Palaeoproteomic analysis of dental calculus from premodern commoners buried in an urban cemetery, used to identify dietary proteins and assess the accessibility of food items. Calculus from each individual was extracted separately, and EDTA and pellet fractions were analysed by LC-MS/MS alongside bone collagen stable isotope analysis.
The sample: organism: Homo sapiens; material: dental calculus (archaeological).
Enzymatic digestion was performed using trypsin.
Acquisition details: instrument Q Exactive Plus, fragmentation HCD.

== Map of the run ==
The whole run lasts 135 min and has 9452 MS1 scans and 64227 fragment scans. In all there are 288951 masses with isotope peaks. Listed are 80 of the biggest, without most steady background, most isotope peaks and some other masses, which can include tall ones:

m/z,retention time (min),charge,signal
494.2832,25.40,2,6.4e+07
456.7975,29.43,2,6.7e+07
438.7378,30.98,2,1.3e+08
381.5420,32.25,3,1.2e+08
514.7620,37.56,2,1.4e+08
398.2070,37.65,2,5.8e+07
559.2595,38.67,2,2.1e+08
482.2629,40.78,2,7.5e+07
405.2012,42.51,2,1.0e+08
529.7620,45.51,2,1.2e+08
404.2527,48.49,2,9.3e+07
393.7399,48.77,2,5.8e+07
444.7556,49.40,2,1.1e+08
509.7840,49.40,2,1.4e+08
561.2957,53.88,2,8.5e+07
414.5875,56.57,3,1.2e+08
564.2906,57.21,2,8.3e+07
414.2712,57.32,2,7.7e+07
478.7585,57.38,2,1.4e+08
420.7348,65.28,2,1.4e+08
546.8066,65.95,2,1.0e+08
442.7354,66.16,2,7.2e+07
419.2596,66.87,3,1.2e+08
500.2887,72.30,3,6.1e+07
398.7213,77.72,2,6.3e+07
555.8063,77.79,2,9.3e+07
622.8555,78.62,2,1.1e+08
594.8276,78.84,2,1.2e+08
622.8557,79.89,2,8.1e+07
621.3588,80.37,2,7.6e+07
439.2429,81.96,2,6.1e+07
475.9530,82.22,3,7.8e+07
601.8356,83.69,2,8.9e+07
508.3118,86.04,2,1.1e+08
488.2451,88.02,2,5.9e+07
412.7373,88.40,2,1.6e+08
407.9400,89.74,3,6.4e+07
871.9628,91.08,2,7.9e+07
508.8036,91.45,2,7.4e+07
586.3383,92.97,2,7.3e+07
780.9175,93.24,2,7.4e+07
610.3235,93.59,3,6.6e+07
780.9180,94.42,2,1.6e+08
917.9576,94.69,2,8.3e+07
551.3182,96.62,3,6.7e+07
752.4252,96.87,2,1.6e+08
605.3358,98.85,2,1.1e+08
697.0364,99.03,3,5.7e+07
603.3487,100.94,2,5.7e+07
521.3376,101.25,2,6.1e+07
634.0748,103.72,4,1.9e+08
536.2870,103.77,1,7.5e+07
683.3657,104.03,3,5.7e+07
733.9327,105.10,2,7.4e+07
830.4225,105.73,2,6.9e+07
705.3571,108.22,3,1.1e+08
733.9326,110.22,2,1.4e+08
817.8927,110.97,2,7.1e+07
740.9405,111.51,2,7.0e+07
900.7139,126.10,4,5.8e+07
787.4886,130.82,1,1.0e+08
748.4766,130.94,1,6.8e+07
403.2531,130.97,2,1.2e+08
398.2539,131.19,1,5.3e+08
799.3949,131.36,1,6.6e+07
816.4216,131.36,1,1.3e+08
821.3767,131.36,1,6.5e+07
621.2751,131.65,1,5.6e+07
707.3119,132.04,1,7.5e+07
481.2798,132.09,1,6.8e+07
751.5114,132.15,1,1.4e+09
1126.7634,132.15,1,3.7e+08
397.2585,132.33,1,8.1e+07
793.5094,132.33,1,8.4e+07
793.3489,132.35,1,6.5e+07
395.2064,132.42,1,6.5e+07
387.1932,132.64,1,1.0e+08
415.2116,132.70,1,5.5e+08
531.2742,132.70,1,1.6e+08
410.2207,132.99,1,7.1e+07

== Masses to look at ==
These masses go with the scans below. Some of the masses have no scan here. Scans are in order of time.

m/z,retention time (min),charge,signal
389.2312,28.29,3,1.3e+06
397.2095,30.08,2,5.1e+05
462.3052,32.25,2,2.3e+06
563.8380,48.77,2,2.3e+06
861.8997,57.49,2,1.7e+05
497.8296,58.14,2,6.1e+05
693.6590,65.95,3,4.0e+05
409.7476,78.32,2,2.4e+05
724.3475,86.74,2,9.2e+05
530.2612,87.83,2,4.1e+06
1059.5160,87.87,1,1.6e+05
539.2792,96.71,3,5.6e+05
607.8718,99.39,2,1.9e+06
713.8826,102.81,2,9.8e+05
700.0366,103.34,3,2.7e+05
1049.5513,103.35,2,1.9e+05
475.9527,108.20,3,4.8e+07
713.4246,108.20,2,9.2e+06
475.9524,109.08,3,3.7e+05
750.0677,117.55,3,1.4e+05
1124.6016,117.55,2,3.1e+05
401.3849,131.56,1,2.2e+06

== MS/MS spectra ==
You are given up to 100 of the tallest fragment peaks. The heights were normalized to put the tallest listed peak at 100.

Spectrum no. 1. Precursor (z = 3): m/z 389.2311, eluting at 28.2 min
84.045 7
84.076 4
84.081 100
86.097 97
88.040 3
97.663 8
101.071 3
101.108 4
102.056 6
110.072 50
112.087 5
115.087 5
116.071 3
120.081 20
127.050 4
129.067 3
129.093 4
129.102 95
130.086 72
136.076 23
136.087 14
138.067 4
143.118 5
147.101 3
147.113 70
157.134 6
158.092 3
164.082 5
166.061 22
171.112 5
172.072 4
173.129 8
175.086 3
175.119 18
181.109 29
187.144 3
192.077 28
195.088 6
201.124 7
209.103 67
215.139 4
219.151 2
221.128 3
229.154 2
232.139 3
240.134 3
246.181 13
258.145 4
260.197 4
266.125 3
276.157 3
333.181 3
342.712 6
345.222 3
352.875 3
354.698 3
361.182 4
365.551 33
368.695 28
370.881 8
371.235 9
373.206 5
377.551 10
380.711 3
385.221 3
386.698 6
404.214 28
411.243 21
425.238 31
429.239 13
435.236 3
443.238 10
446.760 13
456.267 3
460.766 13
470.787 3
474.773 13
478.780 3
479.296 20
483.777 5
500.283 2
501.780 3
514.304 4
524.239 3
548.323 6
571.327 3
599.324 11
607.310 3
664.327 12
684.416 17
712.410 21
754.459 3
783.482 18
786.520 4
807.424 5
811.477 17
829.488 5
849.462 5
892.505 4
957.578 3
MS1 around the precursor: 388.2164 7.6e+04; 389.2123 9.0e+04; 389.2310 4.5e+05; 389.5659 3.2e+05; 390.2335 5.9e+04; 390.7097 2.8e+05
Best match: AHGNSLRAIVK (very strong)
Assigned peaks: Imm-K-NH3 at 84.081 | Imm-L/I at 86.097 | Imm-K at 101.108 | Imm-H at 110.072 | Imm-R-NH3 at 112.087 | y1-H2O at 129.102 | y1-NH3 at 130.086 | y1 at 147.113 | a2 at 181.109 | b2 at 209.103 | y2-NH3 at 229.154 | y2 at 246.181 | b3 at 266.125 | y10^3 at 365.551 | b7^2 at 368.695 | b8^2 at 404.214 | y9-NH3^2 at 470.787 | y9^2 at 479.296 | b10-NH3^2 at 501.780 | y7 at 786.520 | b8 at 807.424 | y9 at 957.578

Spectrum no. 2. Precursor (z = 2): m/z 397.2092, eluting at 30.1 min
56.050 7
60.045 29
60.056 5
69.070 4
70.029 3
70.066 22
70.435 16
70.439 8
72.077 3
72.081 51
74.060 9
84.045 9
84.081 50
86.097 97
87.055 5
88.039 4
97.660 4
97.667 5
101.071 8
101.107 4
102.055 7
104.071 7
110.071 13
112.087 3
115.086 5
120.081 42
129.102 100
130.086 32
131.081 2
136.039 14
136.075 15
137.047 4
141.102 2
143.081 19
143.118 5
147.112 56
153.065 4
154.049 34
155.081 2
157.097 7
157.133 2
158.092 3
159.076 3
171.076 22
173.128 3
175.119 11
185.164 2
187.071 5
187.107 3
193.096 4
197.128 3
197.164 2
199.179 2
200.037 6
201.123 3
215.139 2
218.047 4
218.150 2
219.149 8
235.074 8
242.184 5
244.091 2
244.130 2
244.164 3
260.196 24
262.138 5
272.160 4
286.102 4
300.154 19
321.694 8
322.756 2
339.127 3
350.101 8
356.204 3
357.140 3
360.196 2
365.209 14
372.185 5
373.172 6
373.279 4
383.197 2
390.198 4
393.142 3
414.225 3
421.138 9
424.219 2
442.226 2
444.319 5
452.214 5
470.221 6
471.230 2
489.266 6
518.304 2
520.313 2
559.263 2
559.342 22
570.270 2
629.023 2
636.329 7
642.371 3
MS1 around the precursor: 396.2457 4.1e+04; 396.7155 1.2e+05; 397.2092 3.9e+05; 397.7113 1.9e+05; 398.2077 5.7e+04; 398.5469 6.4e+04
Best match: SM(ox)DAILK (very strong)
Assigned peaks: a1 at 60.045 | Imm-K-NH3 at 84.081 | Imm-L/I at 86.097 | Imm-D at 88.039 | Imm-K at 101.107 | y1-H2O at 129.102 | y1-NH3 at 130.086 | y1 at 147.112 | b2-CH4SO at 171.076 | b2 at 235.074 | y2-H2O at 242.184 | y2 at 260.196 | b3-CH4SO at 286.102 | internal DAI at 300.154 | b3 at 350.101 | b4-CH4SO at 357.140 | parent-CH4SO^2 at 365.209 | y3 at 373.279 | a4 at 393.142 | b4 at 421.138 | y4 at 444.319 | b5-CH4SO at 470.221 | y5 at 559.342

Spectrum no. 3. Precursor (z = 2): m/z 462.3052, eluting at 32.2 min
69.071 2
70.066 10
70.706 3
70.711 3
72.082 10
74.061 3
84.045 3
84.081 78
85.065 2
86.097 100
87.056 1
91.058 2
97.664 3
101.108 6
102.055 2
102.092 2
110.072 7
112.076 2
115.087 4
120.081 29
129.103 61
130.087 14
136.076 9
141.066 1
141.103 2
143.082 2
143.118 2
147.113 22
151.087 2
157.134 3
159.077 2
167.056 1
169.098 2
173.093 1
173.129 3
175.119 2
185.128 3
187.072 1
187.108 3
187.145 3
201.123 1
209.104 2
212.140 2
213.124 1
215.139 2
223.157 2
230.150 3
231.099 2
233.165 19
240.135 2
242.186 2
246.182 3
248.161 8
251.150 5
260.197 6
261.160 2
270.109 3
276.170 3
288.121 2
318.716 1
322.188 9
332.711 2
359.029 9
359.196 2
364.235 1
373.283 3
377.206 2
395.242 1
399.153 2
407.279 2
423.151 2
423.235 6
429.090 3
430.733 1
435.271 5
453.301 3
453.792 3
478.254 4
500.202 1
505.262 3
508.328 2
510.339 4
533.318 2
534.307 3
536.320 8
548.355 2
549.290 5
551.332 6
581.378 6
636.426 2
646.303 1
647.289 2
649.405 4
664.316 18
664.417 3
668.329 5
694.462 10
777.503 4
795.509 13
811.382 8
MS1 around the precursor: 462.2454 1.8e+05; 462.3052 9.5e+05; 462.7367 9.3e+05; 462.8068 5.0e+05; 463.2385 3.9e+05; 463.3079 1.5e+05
Best match: KTLAHLLK (very strong)
Assigned peaks: Imm-T at 74.061 | Imm-K-NH3 at 84.081 | Imm-L/I at 86.097 | a1 at 101.108 | Imm-H at 110.072 | y1-H2O at 129.103 | y1-NH3 at 130.087 | y1 at 147.113 | b2-H2O at 212.140 | b2-NH3 at 213.124 | b2 at 230.150 | y2-H2O at 242.186 | y2 at 260.197 | b5^2 at 276.170 | internal LAH at 322.188 | b6^2 at 332.711 | internal HLL at 364.235 | y3 at 373.283 | internal TLAH at 423.235 | internal LAHL at 435.271 | parent-H2O^2 at 453.301 | parent-NH3^2 at 453.792 | y4 at 510.339 | b5-H2O at 533.318 | b5-NH3 at 534.307 | b5 at 551.332 | y5 at 581.378 | b6 at 664.417 | y6 at 694.462 | b7 at 777.503 | y7 at 795.509

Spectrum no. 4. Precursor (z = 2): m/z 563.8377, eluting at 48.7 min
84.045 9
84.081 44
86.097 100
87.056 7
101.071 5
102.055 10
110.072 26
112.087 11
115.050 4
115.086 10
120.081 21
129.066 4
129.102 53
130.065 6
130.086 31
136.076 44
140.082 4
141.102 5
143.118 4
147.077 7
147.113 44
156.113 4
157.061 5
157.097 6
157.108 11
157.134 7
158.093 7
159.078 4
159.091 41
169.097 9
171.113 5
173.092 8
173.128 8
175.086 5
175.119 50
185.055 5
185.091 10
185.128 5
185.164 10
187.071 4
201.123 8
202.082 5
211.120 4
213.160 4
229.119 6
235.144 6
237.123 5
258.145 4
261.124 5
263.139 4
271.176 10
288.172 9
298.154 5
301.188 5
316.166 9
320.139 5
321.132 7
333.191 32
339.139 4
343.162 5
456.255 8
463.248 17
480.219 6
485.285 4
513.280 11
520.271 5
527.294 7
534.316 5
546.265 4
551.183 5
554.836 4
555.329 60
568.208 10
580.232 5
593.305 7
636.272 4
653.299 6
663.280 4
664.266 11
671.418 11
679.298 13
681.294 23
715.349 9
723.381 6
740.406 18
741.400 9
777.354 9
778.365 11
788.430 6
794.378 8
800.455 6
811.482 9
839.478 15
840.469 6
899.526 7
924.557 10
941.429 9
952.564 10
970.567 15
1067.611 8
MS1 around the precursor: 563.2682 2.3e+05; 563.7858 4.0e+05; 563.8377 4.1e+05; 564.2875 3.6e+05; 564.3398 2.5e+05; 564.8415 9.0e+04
Best match: RAVEAVNVLR (very strong)
Assigned peaks: Imm-E-H2O at 84.045 | Imm-L/I at 86.097 | Imm-N at 87.056 | Imm-E at 102.055 | Imm-R-NH3 at 112.087 | y1-H2O at 157.108 | y1-NH3 at 158.093 | y1 at 175.119 | b2-NH3 at 211.120 | y2-NH3 at 271.176 | b4 at 456.255 | b5 at 527.294 | parent-H2O^2 at 554.836 | parent-NH3^2 at 555.329 | y6 at 671.418 | b7-NH3 at 723.381 | b7 at 740.406 | y7 at 800.455 | a8 at 811.482 | b8 at 839.478 | y8 at 899.526 | a9 at 924.557 | b9 at 952.564 | y9 at 970.567

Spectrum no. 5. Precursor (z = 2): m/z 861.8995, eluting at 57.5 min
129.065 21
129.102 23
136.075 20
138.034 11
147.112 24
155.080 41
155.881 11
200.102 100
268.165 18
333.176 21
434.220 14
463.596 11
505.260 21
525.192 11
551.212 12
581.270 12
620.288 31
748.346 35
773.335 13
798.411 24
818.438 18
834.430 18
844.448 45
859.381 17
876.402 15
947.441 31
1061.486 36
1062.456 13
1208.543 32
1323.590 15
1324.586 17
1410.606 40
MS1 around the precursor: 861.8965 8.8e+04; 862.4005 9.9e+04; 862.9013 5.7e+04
Best match: GAALSDFNAQQDATADK (very strong)
Assigned peaks: b2 at 129.065 | y1-H2O at 129.102 | y1 at 147.112 | b3 at 200.102 | y3 at 333.176 | y4 at 434.220 | y5 at 505.260 | y6 at 620.288 | y7 at 748.346 | y8-NH3 at 859.381 | y8 at 876.402 | y9 at 947.441 | y10 at 1061.486 | y11 at 1208.543 | y12 at 1323.590 | y12 13C at 1324.586 | y13 at 1410.606

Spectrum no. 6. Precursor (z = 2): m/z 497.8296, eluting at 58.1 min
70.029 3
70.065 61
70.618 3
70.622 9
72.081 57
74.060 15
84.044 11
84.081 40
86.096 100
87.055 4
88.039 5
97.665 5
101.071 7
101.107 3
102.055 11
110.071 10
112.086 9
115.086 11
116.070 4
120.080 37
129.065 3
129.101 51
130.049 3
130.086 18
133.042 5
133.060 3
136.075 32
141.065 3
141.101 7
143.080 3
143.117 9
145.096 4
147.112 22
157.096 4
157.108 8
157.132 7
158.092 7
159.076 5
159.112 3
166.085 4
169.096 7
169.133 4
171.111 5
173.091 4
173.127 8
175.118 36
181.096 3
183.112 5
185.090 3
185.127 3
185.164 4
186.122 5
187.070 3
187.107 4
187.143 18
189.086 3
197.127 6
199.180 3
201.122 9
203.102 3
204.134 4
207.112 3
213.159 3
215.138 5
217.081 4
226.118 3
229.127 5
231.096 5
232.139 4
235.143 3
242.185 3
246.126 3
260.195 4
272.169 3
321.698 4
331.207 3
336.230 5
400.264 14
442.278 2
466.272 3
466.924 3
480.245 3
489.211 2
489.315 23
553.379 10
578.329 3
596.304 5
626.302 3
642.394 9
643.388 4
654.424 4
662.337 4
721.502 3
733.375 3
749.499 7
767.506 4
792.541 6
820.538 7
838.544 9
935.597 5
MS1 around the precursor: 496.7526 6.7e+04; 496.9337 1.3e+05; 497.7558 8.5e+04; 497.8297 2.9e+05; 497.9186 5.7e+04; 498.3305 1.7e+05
Best match: no peptide assigned

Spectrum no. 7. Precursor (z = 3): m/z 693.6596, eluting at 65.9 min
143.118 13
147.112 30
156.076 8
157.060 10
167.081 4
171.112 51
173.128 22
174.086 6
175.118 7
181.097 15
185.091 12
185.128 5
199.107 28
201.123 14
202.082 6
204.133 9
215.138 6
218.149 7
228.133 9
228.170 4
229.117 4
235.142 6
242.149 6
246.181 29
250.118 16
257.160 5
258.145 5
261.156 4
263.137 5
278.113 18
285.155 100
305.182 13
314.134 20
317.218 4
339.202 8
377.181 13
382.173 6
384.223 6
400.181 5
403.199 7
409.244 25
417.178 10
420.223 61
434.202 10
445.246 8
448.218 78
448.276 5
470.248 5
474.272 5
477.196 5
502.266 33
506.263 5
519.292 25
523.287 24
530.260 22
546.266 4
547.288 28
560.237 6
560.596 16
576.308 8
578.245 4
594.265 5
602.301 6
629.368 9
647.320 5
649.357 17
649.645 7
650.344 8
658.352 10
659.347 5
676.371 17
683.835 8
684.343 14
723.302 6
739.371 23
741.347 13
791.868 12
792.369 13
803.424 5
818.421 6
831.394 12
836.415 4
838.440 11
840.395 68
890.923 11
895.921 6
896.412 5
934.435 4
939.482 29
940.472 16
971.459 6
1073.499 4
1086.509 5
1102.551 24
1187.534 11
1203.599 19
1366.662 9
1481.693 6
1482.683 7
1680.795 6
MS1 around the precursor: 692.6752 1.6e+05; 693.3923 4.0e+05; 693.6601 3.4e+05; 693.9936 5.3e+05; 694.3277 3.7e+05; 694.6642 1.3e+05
Best match: GGSPTPTDYTYTVYRDGTK (very strong)
Assigned peaks: y1 at 147.112 | a3 at 174.086 | b3 at 202.082 | y3 at 305.182 | internal PTD at 314.134 | b5-H2O at 382.173 | b5 at 400.181 | y8^2 at 470.248 | internal PTDY at 477.196 | y5 at 576.308 | internal PTDYT at 578.245 | y10^2 at 602.301 | y11^2 at 683.835 | y6 at 739.371 | y12^2 at 741.347 | y13^2 at 791.868 | y13^2 13C at 792.369 | y14-H2O^2 at 831.394 | y7 at 838.440 | y14^2 at 840.395 | y15^2 at 890.923 | y8 at 939.482 | y9 at 1102.551 | y10 at 1203.599 | y11 at 1366.662 | y12 at 1481.693

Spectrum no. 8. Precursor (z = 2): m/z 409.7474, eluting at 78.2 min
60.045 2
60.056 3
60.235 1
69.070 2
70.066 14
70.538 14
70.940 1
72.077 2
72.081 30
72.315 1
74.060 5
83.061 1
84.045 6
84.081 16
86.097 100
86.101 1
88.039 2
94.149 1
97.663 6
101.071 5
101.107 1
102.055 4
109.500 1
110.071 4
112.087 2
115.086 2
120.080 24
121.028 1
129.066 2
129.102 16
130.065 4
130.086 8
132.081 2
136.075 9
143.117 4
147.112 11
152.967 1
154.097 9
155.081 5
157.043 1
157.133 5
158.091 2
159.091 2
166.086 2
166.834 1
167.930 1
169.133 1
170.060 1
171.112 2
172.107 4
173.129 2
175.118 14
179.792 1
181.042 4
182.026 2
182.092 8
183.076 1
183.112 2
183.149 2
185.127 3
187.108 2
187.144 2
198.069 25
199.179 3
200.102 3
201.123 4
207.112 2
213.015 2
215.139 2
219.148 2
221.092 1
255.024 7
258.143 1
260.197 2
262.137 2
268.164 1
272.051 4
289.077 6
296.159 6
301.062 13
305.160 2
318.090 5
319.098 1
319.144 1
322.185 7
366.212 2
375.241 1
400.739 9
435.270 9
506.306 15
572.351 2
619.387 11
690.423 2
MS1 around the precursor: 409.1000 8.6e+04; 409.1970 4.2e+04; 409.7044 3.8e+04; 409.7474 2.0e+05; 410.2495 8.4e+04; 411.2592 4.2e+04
Best match: QALALFR (very strong)
Assigned peaks: Imm-Q-NH3 at 84.045 | Imm-L/I at 86.097 | a1 at 101.071 | Imm-R-NH3 at 112.087 | Imm-F at 120.080 | internal AL-CO at 157.133 | y1-NH3 at 158.091 | a2 at 172.107 | y1 at 175.118 | b2-H2O at 182.092 | b2-NH3 at 183.076 | internal AL at 185.127 | b2 at 200.102 | b3-NH3 at 296.159 | y2-NH3 at 305.160 | y2 at 322.185 | b4-H2O at 366.212 | parent-H2O^2 at 400.739 | y3 at 435.270 | y4 at 506.306 | y5 at 619.387 | y6 at 690.423

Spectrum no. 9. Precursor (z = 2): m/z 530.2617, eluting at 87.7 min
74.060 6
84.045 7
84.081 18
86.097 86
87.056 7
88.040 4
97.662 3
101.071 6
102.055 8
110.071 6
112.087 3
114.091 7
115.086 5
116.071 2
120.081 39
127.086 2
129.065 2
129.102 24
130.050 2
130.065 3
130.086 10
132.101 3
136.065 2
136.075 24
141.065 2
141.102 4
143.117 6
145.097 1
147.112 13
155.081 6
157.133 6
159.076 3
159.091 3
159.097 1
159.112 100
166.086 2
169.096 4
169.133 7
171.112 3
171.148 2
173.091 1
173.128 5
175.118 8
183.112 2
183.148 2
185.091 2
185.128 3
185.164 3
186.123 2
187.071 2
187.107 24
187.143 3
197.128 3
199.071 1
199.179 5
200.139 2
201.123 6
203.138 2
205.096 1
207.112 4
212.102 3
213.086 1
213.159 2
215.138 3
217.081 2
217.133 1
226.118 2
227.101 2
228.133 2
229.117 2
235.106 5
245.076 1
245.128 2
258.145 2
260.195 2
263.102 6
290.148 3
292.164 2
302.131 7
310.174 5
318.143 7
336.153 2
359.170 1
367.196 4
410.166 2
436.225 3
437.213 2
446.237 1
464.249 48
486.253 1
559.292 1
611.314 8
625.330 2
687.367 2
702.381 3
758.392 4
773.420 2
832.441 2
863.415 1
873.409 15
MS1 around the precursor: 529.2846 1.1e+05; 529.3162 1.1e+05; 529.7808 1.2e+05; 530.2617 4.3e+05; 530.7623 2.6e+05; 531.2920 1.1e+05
Best match: SVDFFPGYK (very strong)
Assigned peaks: Imm-K-NH3 at 84.081 | Imm-D at 88.040 | Imm-F at 120.081 | internal PG-CO at 127.086 | y1-H2O at 129.102 | y1-NH3 at 130.086 | Imm-Y at 136.075 | y1 at 147.112 | internal PG at 155.081 | a2 at 159.112 | b2-H2O at 169.096 | b2 at 187.107 | internal FP-CO at 217.133 | internal DF-CO at 235.106 | internal FP at 245.128 | internal DF at 263.102 | y2-H2O at 292.164 | b3 at 302.131 | y2 at 310.174 | internal PGY at 318.143 | y3 at 367.196 | y7^2 at 437.213 | y4-H2O at 446.237 | y4 at 464.249 | y5 at 611.314 | y6 at 758.392 | y7 at 873.409

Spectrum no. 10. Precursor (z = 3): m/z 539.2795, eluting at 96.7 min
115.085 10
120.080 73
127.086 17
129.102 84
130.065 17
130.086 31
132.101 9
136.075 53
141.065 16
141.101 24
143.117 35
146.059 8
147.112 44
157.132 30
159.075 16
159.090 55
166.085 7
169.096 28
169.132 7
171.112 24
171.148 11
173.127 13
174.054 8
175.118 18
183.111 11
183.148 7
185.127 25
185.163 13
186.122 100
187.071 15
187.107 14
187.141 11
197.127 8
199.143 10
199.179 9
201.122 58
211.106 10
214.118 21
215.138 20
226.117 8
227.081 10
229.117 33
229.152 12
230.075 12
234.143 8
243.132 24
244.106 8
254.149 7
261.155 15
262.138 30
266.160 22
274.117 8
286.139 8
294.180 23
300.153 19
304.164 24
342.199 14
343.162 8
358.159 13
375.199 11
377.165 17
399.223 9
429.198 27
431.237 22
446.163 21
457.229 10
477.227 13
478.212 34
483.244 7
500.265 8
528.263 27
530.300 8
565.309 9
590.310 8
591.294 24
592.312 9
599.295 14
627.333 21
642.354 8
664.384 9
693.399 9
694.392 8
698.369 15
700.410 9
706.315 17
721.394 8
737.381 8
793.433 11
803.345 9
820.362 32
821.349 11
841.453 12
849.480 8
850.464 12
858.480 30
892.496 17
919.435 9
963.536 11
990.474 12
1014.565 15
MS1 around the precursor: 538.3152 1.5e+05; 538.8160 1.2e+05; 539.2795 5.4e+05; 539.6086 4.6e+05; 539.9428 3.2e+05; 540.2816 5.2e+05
Best match: ADIEVVAVNDLTDNK (strong)
Assigned peaks: y1-H2O at 129.102 | y1-NH3 at 130.086 | y1 at 147.112 | a2 at 159.075 | b2 at 187.071 | y2 at 261.155 | b3 at 300.153 | b4 at 429.198 | y4 at 477.227 | a5 at 500.265 | b5 at 528.263 | y5 at 590.310 | b6 at 627.333 | b7 at 698.369

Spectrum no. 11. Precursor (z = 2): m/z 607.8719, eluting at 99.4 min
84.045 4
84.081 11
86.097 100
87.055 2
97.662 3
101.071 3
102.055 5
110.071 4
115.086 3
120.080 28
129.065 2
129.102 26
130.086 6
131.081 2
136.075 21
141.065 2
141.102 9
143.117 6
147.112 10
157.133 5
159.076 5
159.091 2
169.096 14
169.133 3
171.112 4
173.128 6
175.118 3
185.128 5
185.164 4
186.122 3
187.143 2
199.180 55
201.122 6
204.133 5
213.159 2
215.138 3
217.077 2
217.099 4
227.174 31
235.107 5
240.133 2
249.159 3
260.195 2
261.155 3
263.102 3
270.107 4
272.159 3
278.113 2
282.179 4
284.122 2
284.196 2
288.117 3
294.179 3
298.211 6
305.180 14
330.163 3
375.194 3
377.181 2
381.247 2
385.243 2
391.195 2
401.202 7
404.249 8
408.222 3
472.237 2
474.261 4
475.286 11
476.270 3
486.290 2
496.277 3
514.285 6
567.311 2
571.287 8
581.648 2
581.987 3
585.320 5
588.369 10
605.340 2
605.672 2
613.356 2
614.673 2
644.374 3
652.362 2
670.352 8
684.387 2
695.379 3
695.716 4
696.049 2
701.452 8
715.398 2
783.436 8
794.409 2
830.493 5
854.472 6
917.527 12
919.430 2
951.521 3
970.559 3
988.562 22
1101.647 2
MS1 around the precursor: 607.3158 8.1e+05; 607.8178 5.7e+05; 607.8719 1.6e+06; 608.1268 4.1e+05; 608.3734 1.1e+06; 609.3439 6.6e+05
Best match: LLASEIIAVTGK (very strong)
Assigned peaks: Imm-E-H2O at 84.045 | Imm-K-NH3 at 84.081 | Imm-L/I at 86.097 | Imm-E at 102.055 | y1-H2O at 129.102 | y1-NH3 at 130.086 | internal AS-CO at 131.081 | internal AS-H2O at 141.065 | internal AV-CO at 143.117 | y1 at 147.112 | internal LA-CO at 157.133 | internal AS at 159.076 | internal AV at 171.112 | internal VT-CO at 173.128 | internal LA at 185.128 | y2-H2O at 186.122 | a2 at 199.180 | internal VT at 201.122 | y2 at 204.133 | b2 at 227.174 | internal ASE-H2O at 270.107 | internal LAS at 272.159 | internal IAV at 284.196 | internal ASE at 288.117 | b3 at 298.211 | y3 at 305.180 | internal SEI at 330.163 | b4 at 385.243 | internal LASE at 401.202 | y4 at 404.249 | y5 at 475.286 | a5 at 486.290 | b5-H2O at 496.277 | b5 at 514.285 | y6 at 588.369 | y7 at 701.452 | y8 at 830.493 | y9 at 917.527 | y10-H2O at 970.559 | y10 at 988.562 | y11 at 1101.647

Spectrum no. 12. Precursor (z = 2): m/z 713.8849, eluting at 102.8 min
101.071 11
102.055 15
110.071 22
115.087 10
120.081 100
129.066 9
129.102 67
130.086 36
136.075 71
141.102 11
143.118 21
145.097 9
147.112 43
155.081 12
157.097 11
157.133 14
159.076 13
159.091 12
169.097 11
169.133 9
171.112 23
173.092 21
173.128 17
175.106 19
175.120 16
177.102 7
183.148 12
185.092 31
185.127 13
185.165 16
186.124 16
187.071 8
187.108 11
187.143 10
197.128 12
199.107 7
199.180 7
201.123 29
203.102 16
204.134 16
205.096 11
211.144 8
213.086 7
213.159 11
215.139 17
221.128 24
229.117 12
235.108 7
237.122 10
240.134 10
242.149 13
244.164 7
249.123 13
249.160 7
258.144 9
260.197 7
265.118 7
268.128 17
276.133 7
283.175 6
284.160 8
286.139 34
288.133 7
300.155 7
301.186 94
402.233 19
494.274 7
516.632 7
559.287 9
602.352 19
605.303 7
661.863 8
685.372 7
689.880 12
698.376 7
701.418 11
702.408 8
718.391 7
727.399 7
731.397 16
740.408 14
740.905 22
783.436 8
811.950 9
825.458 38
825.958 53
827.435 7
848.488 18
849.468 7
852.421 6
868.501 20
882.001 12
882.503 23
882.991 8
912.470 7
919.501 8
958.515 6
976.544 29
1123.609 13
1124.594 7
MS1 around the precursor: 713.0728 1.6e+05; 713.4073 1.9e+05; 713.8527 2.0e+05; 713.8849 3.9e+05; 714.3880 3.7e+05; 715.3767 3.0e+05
Best match: TTTFGAFVSLTPGK (very strong)
Assigned peaks: Imm-F at 120.081 | y1-H2O at 129.102 | y1-NH3 at 130.086 | y1 at 147.112 | a2 at 175.106 | b2-H2O at 185.092 | y2-H2O at 186.124 | y2-NH3 at 187.108 | b2 at 203.102 | y2 at 204.134 | internal FGA at 276.133 | y3-H2O at 283.175 | y3-NH3 at 284.160 | b3-H2O at 286.139 | y3 at 301.186 | y4 at 402.233 | y6 at 602.352 | y7 at 701.418 | y8 at 848.488 | y10 at 976.544 | y11 at 1123.609

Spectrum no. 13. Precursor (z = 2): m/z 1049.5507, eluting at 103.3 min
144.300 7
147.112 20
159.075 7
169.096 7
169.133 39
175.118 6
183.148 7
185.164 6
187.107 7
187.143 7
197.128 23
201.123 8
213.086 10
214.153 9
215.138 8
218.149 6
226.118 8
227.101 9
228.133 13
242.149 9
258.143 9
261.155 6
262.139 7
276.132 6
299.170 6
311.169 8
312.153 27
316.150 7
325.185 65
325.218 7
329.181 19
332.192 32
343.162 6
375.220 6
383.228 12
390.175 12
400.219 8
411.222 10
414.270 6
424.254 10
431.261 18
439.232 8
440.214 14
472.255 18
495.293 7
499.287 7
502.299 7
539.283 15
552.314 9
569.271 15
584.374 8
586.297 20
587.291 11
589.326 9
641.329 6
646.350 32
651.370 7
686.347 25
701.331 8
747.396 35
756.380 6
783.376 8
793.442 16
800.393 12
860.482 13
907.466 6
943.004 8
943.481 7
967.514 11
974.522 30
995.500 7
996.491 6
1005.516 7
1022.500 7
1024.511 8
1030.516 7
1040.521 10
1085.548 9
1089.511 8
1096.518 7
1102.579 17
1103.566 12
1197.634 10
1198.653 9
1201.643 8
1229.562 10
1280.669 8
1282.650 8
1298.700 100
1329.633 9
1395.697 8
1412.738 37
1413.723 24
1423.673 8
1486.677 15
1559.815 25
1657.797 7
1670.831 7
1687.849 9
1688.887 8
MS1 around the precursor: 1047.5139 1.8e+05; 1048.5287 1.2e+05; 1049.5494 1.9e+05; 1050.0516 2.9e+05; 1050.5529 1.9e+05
Best match: VDPVQFNPVQNLTGSAVGQK (very strong)
Assigned peaks: y1 at 147.112 | internal TG at 159.075 | internal PV-CO at 169.133 | a2 at 187.107 | internal LT-CO at 187.143 | internal PV at 197.128 | internal DP at 213.086 | internal LT at 215.138 | internal VQ at 228.133 | y2-NH3 at 258.143 | internal QF at 276.132 | internal NPV at 311.169 | b3 at 312.153 | internal PVQ at 325.185 | internal NLT at 329.181 | y3 at 332.192 | a4 at 383.228 | internal QFN at 390.175 | b4 at 411.222 | y4 at 431.261 | internal DPVQ at 440.214 | internal PVQF at 472.255 | y5 at 502.299 | b5 at 539.283 | internal PVQNL at 552.314 | internal PVQFN at 586.297 | y6 at 589.326 | y7 at 646.350 | b6 at 686.347 | y8 at 747.396 | b7 at 800.393 | y9 at 860.482 | y10 at 974.522 | y11-NH3 at 1085.548 | y11 at 1102.579 | y12 at 1201.643 | y13 at 1298.700 | y14-NH3 at 1395.697 | y14 at 1412.738 | y15 at 1559.815 | y16-NH3 at 1670.831 | y16 at 1687.849

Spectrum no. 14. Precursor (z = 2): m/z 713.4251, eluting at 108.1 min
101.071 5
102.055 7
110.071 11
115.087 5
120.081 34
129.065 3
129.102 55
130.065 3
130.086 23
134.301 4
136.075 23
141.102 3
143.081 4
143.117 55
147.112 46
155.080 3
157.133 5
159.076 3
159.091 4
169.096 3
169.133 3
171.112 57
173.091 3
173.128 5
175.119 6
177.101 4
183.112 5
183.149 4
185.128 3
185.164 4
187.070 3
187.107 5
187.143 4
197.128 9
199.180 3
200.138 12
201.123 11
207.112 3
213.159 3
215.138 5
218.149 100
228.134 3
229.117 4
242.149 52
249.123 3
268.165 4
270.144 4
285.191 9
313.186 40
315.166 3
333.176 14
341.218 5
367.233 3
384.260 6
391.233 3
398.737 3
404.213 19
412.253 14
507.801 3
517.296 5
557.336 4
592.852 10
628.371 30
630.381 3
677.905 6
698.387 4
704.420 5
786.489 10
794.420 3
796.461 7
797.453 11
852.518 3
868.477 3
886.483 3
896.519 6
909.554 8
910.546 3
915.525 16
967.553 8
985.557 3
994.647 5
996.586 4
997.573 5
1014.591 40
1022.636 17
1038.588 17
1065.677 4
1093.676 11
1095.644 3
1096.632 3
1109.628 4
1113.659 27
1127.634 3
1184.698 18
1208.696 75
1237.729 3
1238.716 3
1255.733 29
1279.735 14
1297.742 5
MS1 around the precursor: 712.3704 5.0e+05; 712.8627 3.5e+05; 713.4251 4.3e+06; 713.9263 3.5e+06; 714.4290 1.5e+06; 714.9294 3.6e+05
Best match: AVAAVVERLLADAK (very strong)
Assigned peaks: Imm-E at 102.055 | internal AA-CO at 115.087 | y1-H2O at 129.102 | y1-NH3 at 130.086 | internal AA at 143.081 | a2 at 143.117 | y1 at 147.112 | internal LA-CO at 157.133 | internal AD-CO at 159.076 | b2 at 171.112 | internal LA at 185.128 | internal AD at 187.070 | y2-H2O at 200.138 | y2-NH3 at 201.123 | y2 at 218.149 | internal VE at 229.117 | b3 at 242.149 | a4 at 285.191 | b4 at 313.186 | y3-H2O at 315.166 | y3 at 333.176 | internal VAAV at 341.218 | a5 at 384.260 | b8^2 at 398.737 | y4 at 404.213 | b5 at 412.253 | y9^2 at 507.801 | y5 at 517.296 | y10^2 at 557.336 | y11^2 at 592.852 | y12^2 at 628.371 | y6 at 630.381 | y13^2 at 677.905 | parent-H2O^2 at 704.420 | b8 at 796.461 | b9 at 909.554 | y8 at 915.525 | y9-H2O at 996.586 | y9-NH3 at 997.573 | y9 at 1014.591 | b10 at 1022.636 | a11 at 1065.677 | b11 at 1093.676 | y10-H2O at 1095.644 | y10-NH3 at 1096.632 | y10 at 1113.659 | y11 at 1184.698 | b12 at 1208.696 | y12-H2O at 1237.729 | y12-NH3 at 1238.716 | y12 at 1255.733 | b13 at 1279.735

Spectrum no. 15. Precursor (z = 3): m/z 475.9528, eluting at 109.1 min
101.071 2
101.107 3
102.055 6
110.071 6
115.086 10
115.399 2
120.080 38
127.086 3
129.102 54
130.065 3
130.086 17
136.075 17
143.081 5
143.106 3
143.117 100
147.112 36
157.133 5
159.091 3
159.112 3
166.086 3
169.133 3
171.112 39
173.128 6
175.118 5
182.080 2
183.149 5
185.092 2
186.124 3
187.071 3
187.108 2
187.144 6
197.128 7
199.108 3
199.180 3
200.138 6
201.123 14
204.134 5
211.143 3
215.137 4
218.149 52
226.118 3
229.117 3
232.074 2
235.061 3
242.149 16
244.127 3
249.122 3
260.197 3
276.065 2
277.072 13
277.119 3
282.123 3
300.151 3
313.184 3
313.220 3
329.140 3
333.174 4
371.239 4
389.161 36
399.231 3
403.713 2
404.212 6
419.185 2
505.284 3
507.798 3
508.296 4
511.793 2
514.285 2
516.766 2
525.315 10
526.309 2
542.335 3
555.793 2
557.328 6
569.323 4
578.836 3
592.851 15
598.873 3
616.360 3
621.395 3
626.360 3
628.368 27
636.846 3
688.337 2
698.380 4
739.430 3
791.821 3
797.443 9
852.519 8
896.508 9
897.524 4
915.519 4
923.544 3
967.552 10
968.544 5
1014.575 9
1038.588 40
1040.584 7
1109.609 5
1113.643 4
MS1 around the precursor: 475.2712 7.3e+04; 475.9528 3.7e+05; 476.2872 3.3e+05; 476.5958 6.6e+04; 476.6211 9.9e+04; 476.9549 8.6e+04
Same neutral mass as scan 14, in a different charge state. Shared peaks include scan 14's y2, y3, y4, y8, y9^2, y10^2, y11^2 and y12^2.
Best match: AVAAVVERLLADAK (very strong)
Assigned peaks: Imm-K at 101.107 | Imm-E at 102.055 | internal AA-CO at 115.086 | y1-H2O at 129.102 | y1-NH3 at 130.086 | internal AA at 143.081 | a2 at 143.117 | y1 at 147.112 | b2 at 171.112 | internal AD at 187.071 | y2-H2O at 200.138 | y2-NH3 at 201.123 | y2 at 218.149 | internal VE at 229.117 | b3 at 242.149 | internal LAD at 300.151 | b4 at 313.184 | y3 at 333.174 | internal ERL at 399.231 | y4 at 404.212 | y9^2 at 507.798 | y10^2 at 557.328 | y11^2 at 592.851 | y12^2 at 628.368 | y8 at 915.519

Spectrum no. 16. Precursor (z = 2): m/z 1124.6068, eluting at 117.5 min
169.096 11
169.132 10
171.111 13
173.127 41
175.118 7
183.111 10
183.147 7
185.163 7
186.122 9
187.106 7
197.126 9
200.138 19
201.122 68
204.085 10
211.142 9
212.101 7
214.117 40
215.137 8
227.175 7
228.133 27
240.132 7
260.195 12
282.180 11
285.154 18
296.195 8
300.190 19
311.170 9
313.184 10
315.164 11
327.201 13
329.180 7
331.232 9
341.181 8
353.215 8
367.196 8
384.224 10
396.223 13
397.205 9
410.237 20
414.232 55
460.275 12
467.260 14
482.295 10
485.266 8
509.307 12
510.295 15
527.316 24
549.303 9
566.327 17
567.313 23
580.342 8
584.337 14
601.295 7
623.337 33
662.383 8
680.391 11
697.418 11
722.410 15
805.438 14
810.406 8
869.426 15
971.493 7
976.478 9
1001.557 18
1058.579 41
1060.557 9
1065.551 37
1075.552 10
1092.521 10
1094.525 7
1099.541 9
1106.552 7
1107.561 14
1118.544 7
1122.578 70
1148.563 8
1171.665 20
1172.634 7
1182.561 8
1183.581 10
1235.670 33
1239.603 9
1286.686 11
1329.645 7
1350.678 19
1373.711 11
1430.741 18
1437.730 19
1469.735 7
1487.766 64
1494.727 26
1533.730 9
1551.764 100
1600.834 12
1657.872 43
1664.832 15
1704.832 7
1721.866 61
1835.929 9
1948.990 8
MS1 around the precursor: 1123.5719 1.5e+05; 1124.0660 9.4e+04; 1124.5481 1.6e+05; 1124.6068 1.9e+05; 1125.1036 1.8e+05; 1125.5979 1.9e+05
Best match: TVVNIGIGGSDLGPVM(ox)VYEALK (strong)
Assigned peaks: internal PV-CO at 169.132 | internal IG at 171.111 | a2 at 173.127 | b2-H2O at 183.111 | internal VN-CO at 186.122 | internal PV at 197.126 | internal NI-CO at 200.138 | b2 at 201.122 | internal VN at 214.117 | internal NI at 228.133 | y2 at 260.195 | b3-H2O at 282.180 | internal NIG at 285.154 | b3 at 300.190 | internal VVN at 313.184 | internal IGGS at 315.164 | internal VNI at 327.201 | y3 at 331.232 | internal VNIG at 384.224 | b4-H2O at 396.223 | b4-NH3 at 397.205 | b4 at 414.232 | y4 at 460.275 | b5-H2O at 509.307 | b5 at 527.316 | b6-H2O at 566.327 | b6-NH3 at 567.313 | b6 at 584.337 | y5 at 623.337 | b7-NH3 at 680.391 | b7 at 697.418 | y6 at 722.410 | y7-CH4SO at 805.438 | y9-CH4SO at 1001.557 | y10-CH4SO at 1058.579 | y9 at 1065.551 | y10 at 1122.578 | y11-CH4SO at 1171.665 | y11 at 1235.670 | y12-CH4SO at 1286.686 | y12 at 1350.678 | y14-CH4SO at 1430.741 | y13 at 1437.730 | y15-CH4SO at 1487.766 | y14 at 1494.727 | y15 at 1551.764 | y17-CH4SO at 1657.872 | y16 at 1664.832 | y17-NH3 at 1704.832 | y17 at 1721.866 | y19 at 1948.990

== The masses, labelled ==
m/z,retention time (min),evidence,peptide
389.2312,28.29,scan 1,AHGNSLRAIVK
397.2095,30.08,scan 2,SM(ox)DAILK
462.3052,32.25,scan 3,KTLAHLLK
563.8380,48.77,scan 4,RAVEAVNVLR
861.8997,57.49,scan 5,GAALSDFNAQQDATADK
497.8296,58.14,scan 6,unknown
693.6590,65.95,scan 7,GGSPTPTDYTYTVYRDGTK
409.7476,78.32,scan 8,QALALFR
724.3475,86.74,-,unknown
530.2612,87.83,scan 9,SVDFFPGYK
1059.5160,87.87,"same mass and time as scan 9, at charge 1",SVDFFPGYK
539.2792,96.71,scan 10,ADIEVVAVNDLTDNK
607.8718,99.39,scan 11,LLASEIIAVTGK
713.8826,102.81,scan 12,TTTFGAFVSLTPGK
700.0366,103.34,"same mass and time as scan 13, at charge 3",VDPVQFNPVQNLTGSAVGQK
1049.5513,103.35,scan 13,VDPVQFNPVQNLTGSAVGQK
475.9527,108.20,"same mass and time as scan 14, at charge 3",AVAAVVERLLADAK
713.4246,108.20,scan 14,AVAAVVERLLADAK
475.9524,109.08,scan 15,AVAAVVERLLADAK
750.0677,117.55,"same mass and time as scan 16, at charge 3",TVVNIGIGGSDLGPVM(ox)VYEALK
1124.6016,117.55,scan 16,TVVNIGIGGSDLGPVM(ox)VYEALK
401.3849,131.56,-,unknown